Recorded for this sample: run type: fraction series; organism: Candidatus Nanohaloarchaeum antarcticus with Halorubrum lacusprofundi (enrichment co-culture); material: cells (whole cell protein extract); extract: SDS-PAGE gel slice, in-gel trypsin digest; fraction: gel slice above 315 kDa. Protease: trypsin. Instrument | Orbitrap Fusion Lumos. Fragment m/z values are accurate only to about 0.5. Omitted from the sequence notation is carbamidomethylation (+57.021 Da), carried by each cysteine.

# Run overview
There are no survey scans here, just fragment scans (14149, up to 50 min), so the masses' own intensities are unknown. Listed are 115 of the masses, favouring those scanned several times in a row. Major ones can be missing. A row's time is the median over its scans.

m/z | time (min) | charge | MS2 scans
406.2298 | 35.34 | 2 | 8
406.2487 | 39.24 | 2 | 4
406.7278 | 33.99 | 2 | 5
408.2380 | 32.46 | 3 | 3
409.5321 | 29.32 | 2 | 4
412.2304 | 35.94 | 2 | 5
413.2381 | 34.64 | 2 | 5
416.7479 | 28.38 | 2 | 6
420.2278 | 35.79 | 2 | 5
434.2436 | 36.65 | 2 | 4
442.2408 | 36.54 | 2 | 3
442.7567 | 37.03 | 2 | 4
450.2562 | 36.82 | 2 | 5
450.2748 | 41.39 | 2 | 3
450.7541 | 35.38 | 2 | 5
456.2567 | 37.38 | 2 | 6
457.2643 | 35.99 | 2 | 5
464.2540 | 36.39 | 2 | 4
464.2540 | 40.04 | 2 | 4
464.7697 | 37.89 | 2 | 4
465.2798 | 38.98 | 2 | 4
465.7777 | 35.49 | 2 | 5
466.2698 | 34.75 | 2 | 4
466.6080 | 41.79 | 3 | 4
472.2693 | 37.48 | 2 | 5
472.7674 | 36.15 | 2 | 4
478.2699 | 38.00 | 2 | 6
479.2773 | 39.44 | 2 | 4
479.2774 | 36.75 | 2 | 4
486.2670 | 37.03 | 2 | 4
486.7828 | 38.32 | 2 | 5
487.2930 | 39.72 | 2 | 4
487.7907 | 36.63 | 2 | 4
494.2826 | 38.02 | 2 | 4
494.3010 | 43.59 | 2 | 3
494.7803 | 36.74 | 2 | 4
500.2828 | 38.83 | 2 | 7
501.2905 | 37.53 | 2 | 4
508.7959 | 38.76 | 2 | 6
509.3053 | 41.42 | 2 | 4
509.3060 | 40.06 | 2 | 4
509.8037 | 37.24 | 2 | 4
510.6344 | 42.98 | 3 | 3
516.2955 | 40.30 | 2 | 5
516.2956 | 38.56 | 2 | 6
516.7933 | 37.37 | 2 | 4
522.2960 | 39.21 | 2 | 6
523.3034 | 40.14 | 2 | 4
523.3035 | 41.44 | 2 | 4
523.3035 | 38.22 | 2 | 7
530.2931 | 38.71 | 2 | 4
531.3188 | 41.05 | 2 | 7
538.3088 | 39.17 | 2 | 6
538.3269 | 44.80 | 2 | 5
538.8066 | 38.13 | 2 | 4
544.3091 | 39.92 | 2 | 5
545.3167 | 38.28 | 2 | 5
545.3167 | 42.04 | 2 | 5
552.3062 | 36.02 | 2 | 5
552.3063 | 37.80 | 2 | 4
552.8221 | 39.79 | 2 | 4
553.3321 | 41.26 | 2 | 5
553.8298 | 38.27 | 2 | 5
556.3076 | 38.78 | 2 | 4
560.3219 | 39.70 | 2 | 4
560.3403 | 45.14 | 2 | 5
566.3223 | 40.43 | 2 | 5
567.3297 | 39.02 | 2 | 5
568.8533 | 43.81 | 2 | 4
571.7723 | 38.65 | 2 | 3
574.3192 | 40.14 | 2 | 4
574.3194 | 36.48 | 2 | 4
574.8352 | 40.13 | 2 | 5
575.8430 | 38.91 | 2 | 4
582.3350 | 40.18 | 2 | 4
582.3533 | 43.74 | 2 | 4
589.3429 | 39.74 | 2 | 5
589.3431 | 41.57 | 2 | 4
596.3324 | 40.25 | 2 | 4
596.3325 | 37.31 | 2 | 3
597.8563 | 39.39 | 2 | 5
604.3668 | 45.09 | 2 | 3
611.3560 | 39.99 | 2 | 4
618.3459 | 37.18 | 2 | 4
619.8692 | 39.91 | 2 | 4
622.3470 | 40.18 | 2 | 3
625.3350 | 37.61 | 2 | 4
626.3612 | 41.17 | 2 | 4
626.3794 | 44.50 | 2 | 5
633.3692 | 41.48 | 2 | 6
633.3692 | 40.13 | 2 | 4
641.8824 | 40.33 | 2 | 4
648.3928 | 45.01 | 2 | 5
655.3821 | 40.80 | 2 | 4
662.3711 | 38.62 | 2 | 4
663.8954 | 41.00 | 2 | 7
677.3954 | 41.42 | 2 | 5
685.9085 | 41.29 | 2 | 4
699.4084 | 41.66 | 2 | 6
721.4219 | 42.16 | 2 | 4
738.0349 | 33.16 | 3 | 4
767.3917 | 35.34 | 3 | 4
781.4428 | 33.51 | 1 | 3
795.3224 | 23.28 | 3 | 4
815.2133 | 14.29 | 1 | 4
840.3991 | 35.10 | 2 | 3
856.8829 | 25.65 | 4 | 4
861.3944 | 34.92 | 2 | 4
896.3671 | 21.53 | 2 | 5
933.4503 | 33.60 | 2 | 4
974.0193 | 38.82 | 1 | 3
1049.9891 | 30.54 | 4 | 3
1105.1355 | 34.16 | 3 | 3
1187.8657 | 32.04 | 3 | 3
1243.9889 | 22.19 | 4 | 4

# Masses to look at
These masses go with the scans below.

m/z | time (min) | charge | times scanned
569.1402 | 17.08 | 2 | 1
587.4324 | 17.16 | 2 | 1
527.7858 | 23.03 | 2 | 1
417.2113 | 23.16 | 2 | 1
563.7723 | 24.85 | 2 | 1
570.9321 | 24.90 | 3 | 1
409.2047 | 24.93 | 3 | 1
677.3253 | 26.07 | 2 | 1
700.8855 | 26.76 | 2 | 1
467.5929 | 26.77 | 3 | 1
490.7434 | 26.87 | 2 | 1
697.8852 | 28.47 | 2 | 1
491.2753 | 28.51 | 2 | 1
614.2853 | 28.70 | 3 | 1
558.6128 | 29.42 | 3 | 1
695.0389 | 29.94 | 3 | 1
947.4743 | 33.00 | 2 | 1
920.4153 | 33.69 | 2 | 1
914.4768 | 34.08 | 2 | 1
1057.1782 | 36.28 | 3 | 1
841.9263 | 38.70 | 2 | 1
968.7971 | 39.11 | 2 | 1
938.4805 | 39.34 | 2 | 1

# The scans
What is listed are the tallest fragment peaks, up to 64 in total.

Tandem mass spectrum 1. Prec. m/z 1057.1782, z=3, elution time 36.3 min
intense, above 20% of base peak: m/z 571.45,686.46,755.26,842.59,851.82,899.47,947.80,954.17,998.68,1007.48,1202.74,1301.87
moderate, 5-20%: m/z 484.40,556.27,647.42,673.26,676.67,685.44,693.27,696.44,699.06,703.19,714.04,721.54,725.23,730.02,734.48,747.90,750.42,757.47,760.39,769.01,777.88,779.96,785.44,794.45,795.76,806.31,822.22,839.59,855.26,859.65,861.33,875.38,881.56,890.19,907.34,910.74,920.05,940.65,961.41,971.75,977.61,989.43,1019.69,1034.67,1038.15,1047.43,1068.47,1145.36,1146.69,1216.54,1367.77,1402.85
Peptide: LTETEFSAGAGSTDPDSTTVGFVGGVDSPVIR - 90%
Marked peaks:
484.40,y4
556.27,b5-H2O
571.45,y5
686.46,y6
721.54,b6
785.44,y7
842.59,y8
881.56,y9-H2O
899.47,y9
998.68,y10
1007.48,b10
1202.74,y12
1301.87,y13
1367.77,b14
1402.85,y14

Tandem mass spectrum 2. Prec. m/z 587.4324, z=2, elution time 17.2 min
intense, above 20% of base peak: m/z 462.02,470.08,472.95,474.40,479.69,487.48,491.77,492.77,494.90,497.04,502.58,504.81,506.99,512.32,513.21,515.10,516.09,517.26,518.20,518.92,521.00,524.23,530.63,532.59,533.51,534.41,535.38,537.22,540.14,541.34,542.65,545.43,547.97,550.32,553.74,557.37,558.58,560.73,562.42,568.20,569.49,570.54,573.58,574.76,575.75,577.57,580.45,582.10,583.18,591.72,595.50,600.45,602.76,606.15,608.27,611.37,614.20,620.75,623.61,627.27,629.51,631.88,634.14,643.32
Peptide: unknown

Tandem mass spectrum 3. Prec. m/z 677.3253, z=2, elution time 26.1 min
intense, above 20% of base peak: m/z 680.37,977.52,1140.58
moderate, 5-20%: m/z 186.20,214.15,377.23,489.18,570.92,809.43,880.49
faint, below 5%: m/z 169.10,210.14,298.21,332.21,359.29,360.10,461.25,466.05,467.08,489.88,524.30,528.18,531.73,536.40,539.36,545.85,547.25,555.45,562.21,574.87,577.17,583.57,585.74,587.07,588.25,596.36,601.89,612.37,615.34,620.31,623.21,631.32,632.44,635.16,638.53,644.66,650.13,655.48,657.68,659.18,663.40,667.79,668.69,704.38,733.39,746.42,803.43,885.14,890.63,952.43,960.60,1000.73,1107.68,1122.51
Peptide: NVYPAEPGYSTR - 99%
Marked peaks:
186.20,a2
214.15,b2
377.23,b3
489.18,y9^2
570.92,y10^2
680.37,y6
809.43,y7
880.49,y8
977.52,y9
1140.58,y10

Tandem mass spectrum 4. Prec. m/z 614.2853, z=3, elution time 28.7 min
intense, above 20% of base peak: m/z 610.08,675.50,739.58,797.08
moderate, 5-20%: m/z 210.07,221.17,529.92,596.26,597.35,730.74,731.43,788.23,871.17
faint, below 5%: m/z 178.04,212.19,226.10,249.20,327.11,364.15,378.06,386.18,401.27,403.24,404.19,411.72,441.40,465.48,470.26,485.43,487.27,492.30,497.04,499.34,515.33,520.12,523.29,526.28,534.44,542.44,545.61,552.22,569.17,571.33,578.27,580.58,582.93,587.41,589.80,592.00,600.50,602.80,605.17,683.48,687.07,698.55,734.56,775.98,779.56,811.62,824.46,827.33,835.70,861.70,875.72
Peptide: TFDQMCETIAQGGARR - 90%
Marked peaks:
221.17,a2
249.20,b2
364.15,b3
465.48,y9^2
529.92,y10^2
605.17,b5-H2O
610.08,y11^2
675.50,y12^2
739.58,y13^2
797.08,y14^2

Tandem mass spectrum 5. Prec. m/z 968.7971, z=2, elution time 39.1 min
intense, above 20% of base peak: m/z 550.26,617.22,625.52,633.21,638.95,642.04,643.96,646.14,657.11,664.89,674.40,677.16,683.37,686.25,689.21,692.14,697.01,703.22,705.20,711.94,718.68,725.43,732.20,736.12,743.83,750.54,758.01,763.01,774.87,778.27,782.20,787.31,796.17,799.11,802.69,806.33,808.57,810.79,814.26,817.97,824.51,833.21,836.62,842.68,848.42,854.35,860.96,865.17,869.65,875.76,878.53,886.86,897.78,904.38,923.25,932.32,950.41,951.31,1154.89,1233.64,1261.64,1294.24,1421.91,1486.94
Peptide: no confident match

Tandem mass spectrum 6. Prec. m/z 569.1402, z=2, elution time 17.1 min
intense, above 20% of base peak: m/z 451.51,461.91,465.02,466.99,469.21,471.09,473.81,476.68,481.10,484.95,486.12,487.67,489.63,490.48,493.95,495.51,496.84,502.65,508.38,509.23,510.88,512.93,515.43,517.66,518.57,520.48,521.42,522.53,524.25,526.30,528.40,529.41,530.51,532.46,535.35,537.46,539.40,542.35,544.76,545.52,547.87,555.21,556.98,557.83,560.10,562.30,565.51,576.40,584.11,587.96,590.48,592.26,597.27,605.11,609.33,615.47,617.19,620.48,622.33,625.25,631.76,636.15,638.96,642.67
Peptide: no confident match

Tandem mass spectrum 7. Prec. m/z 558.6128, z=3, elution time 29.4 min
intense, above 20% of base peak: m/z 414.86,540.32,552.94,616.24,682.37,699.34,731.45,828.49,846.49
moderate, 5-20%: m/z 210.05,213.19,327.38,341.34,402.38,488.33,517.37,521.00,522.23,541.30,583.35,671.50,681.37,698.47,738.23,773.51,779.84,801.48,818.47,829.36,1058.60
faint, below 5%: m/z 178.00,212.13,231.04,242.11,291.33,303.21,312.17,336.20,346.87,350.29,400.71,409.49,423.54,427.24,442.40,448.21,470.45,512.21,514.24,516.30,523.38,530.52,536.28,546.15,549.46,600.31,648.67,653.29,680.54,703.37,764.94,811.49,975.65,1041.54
Peptide: QADREVFPDVDVQR - 99%
Marked peaks:
303.21,y2
350.29,b6^2
402.38,y3
414.86,y7^2
488.33,y8^2
517.37,y4
521.00,b9-H2O^2
552.94,precursor-H2O^3
583.35,b5-NH3
600.31,b5
671.50,y11-H2O^2 or a6
680.54,y11^2
681.37,b6-H2O
682.37,b6-NH3
699.34,b6
731.45,y6
738.23,y12^2
773.51,y13^2
811.49,y7-NH3
818.47,a7
828.49,y7
829.36,y7 isotope
846.49,b7
975.65,y8
1041.54,b9-NH3
1058.60,b9

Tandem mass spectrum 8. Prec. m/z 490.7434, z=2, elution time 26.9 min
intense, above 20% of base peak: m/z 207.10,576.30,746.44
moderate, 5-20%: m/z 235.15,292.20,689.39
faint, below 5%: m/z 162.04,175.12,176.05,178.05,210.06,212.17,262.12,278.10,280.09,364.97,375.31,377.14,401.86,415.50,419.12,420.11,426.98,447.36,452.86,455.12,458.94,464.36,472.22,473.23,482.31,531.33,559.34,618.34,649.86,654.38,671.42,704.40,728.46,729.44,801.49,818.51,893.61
Peptide: SFGLSNAER - 99%
Marked peaks:
175.12,y1
207.10,a2
235.15,b2
292.20,b3
447.36,y8^2
464.36,a5
472.22,y4-NH3
576.30,y5
689.39,y6
729.44,y7-NH3
746.44,y7

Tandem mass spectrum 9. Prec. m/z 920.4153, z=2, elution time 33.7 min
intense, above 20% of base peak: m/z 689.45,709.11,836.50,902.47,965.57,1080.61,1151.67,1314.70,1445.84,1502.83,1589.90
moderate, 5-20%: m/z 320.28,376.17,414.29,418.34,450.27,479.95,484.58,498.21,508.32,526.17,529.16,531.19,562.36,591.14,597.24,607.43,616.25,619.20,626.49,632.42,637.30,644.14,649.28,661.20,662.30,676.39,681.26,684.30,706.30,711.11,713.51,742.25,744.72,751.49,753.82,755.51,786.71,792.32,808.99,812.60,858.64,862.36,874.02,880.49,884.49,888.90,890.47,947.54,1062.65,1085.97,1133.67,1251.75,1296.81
Peptide: YSSGMYADEFGTITAAR - 99%
Marked peaks:
320.28,b3-H2O
418.34,y4
498.21,a5
508.32,b5-H2O
526.17,b5
632.42,y6
661.20,a6
689.45,y7
742.25,b7-H2O
836.50,y8
947.54,y9-H2O
965.57,y9
1062.65,y10-H2O
1080.61,y10
1133.67,y11-H2O
1151.67,y11
1314.70,y12
1445.84,y13
1502.83,y14
1589.90,y15

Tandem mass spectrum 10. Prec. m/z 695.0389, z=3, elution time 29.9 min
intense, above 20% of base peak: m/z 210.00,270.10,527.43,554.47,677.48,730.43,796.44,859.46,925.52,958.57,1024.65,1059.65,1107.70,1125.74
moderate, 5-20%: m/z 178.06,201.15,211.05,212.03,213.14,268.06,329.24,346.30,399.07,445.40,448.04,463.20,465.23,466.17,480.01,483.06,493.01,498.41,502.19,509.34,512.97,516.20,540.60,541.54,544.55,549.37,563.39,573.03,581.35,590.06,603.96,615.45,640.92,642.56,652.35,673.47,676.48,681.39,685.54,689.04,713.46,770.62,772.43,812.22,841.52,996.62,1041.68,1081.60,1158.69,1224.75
Peptide: VRGLTPGDEVTVEGEVVQAK - 99%
Marked peaks:
201.15,y2-NH3
329.24,y3-NH3
346.30,y3
399.07,b8^2
445.40,y4
463.20,b9^2
480.01,y9^2
509.34,b5-H2O
512.97,b10^2
527.43,b5
544.55,y5
554.47,b11-H2O^2
563.39,b11^2
603.96,b12-H2O^2
673.47,y6
677.48,b13^2
681.39,b7
713.46,y7-NH3
730.43,y7 or y14^2
770.62,b15^2
796.44,b8
841.52,y8-H2O
859.46,y8
925.52,b9
958.57,y9
1024.65,b10
1041.68,y10-H2O
1059.65,y10
1107.70,b11-H2O
1125.74,b11
1158.69,y11
1224.75,b12

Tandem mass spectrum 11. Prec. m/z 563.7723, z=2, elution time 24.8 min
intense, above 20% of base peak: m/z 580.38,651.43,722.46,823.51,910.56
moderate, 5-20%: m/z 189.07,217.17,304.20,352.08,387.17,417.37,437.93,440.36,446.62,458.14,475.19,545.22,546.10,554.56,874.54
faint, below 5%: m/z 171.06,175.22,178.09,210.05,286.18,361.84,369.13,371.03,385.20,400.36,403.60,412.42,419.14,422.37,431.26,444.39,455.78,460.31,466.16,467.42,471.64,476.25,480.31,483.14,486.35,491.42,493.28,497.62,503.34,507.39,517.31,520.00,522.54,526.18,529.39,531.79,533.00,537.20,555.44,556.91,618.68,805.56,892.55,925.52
Peptide: SESTAAYIER - 99%
Marked peaks:
175.22,y1
189.07,a2
217.17,b2
387.17,b4-H2O
417.37,y3
529.39,b6-H2O
580.38,y4
651.43,y5
722.46,y6
823.51,y7 or b8
892.55,y8-H2O
910.56,y8

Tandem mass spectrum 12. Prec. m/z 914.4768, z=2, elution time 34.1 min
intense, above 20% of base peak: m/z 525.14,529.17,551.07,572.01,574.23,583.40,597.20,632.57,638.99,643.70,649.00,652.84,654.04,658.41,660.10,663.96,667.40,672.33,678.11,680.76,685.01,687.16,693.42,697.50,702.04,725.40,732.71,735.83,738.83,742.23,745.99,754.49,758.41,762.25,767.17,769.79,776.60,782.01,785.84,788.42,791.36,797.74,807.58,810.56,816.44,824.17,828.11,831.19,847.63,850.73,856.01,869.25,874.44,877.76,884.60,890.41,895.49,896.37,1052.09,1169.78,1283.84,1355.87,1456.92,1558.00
Peptide: NGVTTADGDLPVNLSGGLK - 60%
Marked peaks:
884.60,y9
1169.78,y12
1355.87,y14
1456.92,y15
1558.00,y16

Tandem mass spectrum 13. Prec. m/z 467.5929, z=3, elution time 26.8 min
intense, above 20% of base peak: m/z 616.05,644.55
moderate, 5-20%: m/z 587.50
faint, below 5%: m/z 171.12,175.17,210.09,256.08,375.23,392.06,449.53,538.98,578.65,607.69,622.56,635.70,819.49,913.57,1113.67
Peptide: IGGPTRPAFETVR - 99%
Marked peaks:
171.12,b2
175.17,y1
538.98,y9^2
587.50,y10^2
616.05,y11^2
644.55,y12^2
819.49,y7

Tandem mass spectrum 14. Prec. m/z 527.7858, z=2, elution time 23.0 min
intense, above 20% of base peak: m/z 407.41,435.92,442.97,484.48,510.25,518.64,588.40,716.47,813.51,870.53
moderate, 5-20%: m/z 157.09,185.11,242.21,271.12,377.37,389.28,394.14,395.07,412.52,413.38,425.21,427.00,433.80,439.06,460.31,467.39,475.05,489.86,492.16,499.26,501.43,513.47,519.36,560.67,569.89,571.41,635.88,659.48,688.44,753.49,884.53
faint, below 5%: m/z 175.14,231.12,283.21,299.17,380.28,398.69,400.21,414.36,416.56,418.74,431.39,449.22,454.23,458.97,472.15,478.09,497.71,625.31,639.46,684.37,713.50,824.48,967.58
Peptide: SPGPGAQATIR - 99%
Marked peaks:
157.09,a2 or y1-H2O
175.14,y1
185.11,b2
242.21,b3
389.28,y3
407.41,y8^2
427.00,y9-H2O^2
435.92,y9^2
449.22,b6-H2O
460.31,y4
467.39,b6
484.48,y10^2
518.64,precursor-H2O^2
571.41,y5-NH3
588.40,y5
659.48,y6
716.47,y7
813.51,y8
870.53,y9
967.58,y10

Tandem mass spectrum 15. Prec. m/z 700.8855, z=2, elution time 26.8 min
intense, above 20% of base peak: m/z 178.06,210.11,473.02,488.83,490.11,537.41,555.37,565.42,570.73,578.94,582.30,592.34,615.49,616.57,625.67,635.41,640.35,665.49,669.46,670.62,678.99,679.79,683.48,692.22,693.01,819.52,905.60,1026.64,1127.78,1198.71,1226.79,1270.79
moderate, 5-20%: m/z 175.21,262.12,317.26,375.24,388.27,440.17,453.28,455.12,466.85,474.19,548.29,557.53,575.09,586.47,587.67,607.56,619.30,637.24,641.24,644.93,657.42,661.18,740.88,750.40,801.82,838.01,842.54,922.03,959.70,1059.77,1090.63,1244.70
Same neutral mass as scan 13, at another charge and at about the same time. Recurring here: scan 13's y1, y7 and y10^2.
Peptide: IGGPTRPAFETVR - 99%
Marked peaks:
175.21,y1
210.11,b3-H2O
375.24,y3
565.42,b6-NH3
582.30,b6
587.67,y10^2
692.22,precursor-H2O^2
750.40,b8
819.52,y7
1026.64,b10
1127.78,b11
1226.79,b12
1270.79,y12-NH3

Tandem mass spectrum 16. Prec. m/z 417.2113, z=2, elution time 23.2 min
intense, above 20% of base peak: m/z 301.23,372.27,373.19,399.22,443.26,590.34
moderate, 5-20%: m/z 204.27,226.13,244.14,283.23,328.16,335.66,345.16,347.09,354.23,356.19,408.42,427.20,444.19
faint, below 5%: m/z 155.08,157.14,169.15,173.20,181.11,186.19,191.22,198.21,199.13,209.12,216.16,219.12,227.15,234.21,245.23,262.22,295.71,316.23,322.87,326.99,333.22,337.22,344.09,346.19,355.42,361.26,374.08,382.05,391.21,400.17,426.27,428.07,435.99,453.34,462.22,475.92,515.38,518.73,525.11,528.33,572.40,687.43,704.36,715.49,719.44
Peptide: ENFAAPGK - 98%
Marked peaks:
186.19,y2-H2O
204.27,y2
216.16,a2
226.13,b2-H2O
244.14,b2
283.23,y3-H2O
295.71,y6^2
301.23,y3
354.23,y4-H2O
372.27,y4
391.21,b3
408.42,precursor-H2O^2
443.26,y5
590.34,y6
704.36,y7

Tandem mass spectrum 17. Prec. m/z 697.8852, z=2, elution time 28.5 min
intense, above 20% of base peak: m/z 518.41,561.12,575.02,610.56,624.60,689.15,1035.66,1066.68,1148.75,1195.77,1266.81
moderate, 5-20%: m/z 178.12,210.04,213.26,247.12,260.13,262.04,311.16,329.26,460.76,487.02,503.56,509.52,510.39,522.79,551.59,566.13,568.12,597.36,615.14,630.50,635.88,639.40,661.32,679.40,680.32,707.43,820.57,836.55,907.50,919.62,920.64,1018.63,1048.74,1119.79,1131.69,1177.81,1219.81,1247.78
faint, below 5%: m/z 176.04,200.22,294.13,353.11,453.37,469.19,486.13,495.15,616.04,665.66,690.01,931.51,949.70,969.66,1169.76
Peptide: KAEPGRPAIDIVE - 99%
Marked peaks:
200.22,b2
247.12,y2
311.16,b3-H2O
329.26,b3
460.76,b9^2
518.41,b10^2
575.02,b11^2
624.60,b12^2
639.40,b6
689.15,precursor-H2O^2
920.64,b9
969.66,y9
1018.63,b10-NH3
1035.66,b10
1048.74,y10-H2O
1066.68,y10
1131.69,b11-NH3
1148.75,b11
1177.81,y11-H2O
1195.77,y11
1219.81,a12
1247.78,b12
1266.81,y12

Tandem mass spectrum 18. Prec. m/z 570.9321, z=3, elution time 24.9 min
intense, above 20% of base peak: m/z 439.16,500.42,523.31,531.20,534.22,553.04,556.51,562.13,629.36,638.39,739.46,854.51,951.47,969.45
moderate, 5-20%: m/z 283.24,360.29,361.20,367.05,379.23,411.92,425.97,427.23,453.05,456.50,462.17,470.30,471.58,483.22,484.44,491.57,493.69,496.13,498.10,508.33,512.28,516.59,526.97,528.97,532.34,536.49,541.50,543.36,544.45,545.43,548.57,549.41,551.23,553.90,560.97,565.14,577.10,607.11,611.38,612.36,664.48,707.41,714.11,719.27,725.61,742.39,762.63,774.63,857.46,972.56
Peptide: KAGENELDDTDYNVK - 99%
Marked peaks:
360.29,y3
523.31,y4
611.38,b6-H2O
612.36,b6-NH3
629.36,b6
638.39,y5
739.46,y6
742.39,b7
854.51,y7
857.46,b8
969.45,y8
972.56,b9

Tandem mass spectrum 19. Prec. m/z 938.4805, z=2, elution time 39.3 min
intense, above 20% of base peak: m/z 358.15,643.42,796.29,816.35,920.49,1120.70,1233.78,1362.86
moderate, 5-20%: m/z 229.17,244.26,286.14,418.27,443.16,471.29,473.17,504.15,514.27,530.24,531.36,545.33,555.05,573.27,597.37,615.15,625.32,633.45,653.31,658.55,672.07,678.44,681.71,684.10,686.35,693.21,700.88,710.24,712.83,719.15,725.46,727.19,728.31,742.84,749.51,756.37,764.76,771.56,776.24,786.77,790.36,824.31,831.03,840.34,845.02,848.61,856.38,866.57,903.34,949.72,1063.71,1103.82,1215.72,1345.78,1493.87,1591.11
Peptide: IGDPMELGNTVAFLSSPK - 99%
Marked peaks:
244.26,y2
286.14,b3
418.27,y4
514.27,b5
531.36,y5
625.32,b6-H2O
643.42,b6
678.44,y6
749.51,y7
756.37,b7
796.29,y15^2
848.61,y8
949.72,y9
1063.71,y10
1120.70,y11
1215.72,y12-H2O
1233.78,y12
1345.78,b13
1362.86,y13
1493.87,y14

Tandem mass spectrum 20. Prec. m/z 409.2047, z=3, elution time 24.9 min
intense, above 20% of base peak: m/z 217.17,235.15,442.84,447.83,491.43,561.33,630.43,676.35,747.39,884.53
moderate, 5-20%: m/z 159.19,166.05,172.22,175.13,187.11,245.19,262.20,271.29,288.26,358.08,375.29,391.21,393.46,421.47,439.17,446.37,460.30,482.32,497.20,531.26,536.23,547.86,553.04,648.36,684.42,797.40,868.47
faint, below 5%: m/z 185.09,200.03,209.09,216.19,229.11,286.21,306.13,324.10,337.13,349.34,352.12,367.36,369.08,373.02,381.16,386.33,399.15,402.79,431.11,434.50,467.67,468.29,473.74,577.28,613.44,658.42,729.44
Peptide: MLPHADDAISR - 99%
Marked peaks:
175.13,y1
217.17,a2
262.20,y2
375.29,y3
442.84,y8^2
446.37,y4
482.32,y9-H2O^2
491.43,y9^2
547.86,y10^2
561.33,y5
676.35,y6
729.44,y7-H2O
747.39,y7
884.53,y8

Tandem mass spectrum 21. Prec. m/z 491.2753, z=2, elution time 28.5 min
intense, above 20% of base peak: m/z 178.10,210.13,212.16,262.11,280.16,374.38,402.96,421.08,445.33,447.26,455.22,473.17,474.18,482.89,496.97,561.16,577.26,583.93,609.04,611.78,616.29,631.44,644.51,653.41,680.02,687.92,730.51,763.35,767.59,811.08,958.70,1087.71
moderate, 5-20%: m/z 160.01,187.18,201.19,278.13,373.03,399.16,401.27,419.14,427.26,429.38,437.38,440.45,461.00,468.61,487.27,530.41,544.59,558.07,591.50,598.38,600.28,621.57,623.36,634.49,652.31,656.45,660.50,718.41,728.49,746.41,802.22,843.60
Peptide: unidentified

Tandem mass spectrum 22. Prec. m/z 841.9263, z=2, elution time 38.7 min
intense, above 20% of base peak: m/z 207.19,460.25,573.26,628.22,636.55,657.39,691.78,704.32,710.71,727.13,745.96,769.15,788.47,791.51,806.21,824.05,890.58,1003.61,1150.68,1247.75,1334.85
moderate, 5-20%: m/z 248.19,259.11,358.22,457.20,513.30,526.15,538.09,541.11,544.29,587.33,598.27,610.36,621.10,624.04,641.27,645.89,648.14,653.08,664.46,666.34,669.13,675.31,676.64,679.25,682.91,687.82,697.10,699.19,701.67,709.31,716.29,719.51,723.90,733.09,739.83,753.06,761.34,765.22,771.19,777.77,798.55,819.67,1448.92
Peptide: AYNSPFLVSMLPDTK - 99%
Marked peaks:
207.19,a2
248.19,y2
460.25,y4
573.26,y5
704.32,y6
791.51,y7
806.21,y14^2
890.58,y8
1003.61,y9
1150.68,y10
1247.75,y11
1334.85,y12
1448.92,y13

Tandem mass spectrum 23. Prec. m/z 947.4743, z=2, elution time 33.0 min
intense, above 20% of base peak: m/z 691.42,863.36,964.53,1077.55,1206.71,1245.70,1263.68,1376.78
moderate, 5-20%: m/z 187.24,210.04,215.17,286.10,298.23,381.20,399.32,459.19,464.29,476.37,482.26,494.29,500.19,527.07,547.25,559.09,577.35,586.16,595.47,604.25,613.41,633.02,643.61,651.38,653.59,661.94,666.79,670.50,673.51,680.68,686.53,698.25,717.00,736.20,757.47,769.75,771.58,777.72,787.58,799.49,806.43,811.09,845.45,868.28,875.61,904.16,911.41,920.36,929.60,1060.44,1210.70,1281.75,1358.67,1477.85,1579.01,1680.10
Peptide: TITTTLGELTGDSGANNTK - 99%
Marked peaks:
187.24,a2
215.17,b2
298.23,b3-H2O
399.32,b4-H2O
459.19,y4-NH3
476.37,y4
547.25,y5
604.25,y6 or y12^2
613.41,b6-H2O
670.50,b7-H2O
673.51,y7-H2O
691.42,y7
799.49,b8-H2O
806.43,y8
845.45,y9-H2O
863.36,y9
964.53,y10
1077.55,y11
1206.71,y12
1245.70,y13-H2O
1263.68,y13
1358.67,y14-H2O
1376.78,y14
1477.85,y15
1579.01,y16
1680.10,y17

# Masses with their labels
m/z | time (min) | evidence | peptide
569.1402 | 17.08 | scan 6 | unlabelled
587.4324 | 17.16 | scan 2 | unlabelled
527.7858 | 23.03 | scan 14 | SPGPGAQATIR
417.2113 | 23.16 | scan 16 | ENFAAPGK
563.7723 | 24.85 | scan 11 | SESTAAYIER
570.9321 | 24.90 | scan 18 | KAGENELDDTDYNVK
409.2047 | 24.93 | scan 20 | MLPHADDAISR
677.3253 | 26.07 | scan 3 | NVYPAEPGYSTR
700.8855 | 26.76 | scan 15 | IGGPTRPAFETVR
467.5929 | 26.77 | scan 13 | IGGPTRPAFETVR
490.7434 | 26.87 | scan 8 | SFGLSNAER
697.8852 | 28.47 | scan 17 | KAEPGRPAIDIVE
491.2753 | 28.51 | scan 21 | unlabelled
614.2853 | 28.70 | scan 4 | TFDQMCETIAQGGARR
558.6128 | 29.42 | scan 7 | QADREVFPDVDVQR
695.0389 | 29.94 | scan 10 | VRGLTPGDEVTVEGEVVQAK
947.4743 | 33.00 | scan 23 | TITTTLGELTGDSGANNTK
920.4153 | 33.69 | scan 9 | YSSGMYADEFGTITAAR
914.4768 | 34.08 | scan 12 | NGVTTADGDLPVNLSGGLK (uncertain)
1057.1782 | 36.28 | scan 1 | LTETEFSAGAGSTDPDSTTVGFVGGVDSPVIR
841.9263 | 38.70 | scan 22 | AYNSPFLVSMLPDTK
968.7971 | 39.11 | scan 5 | unlabelled
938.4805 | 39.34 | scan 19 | IGDPMELGNTVAFLSSPK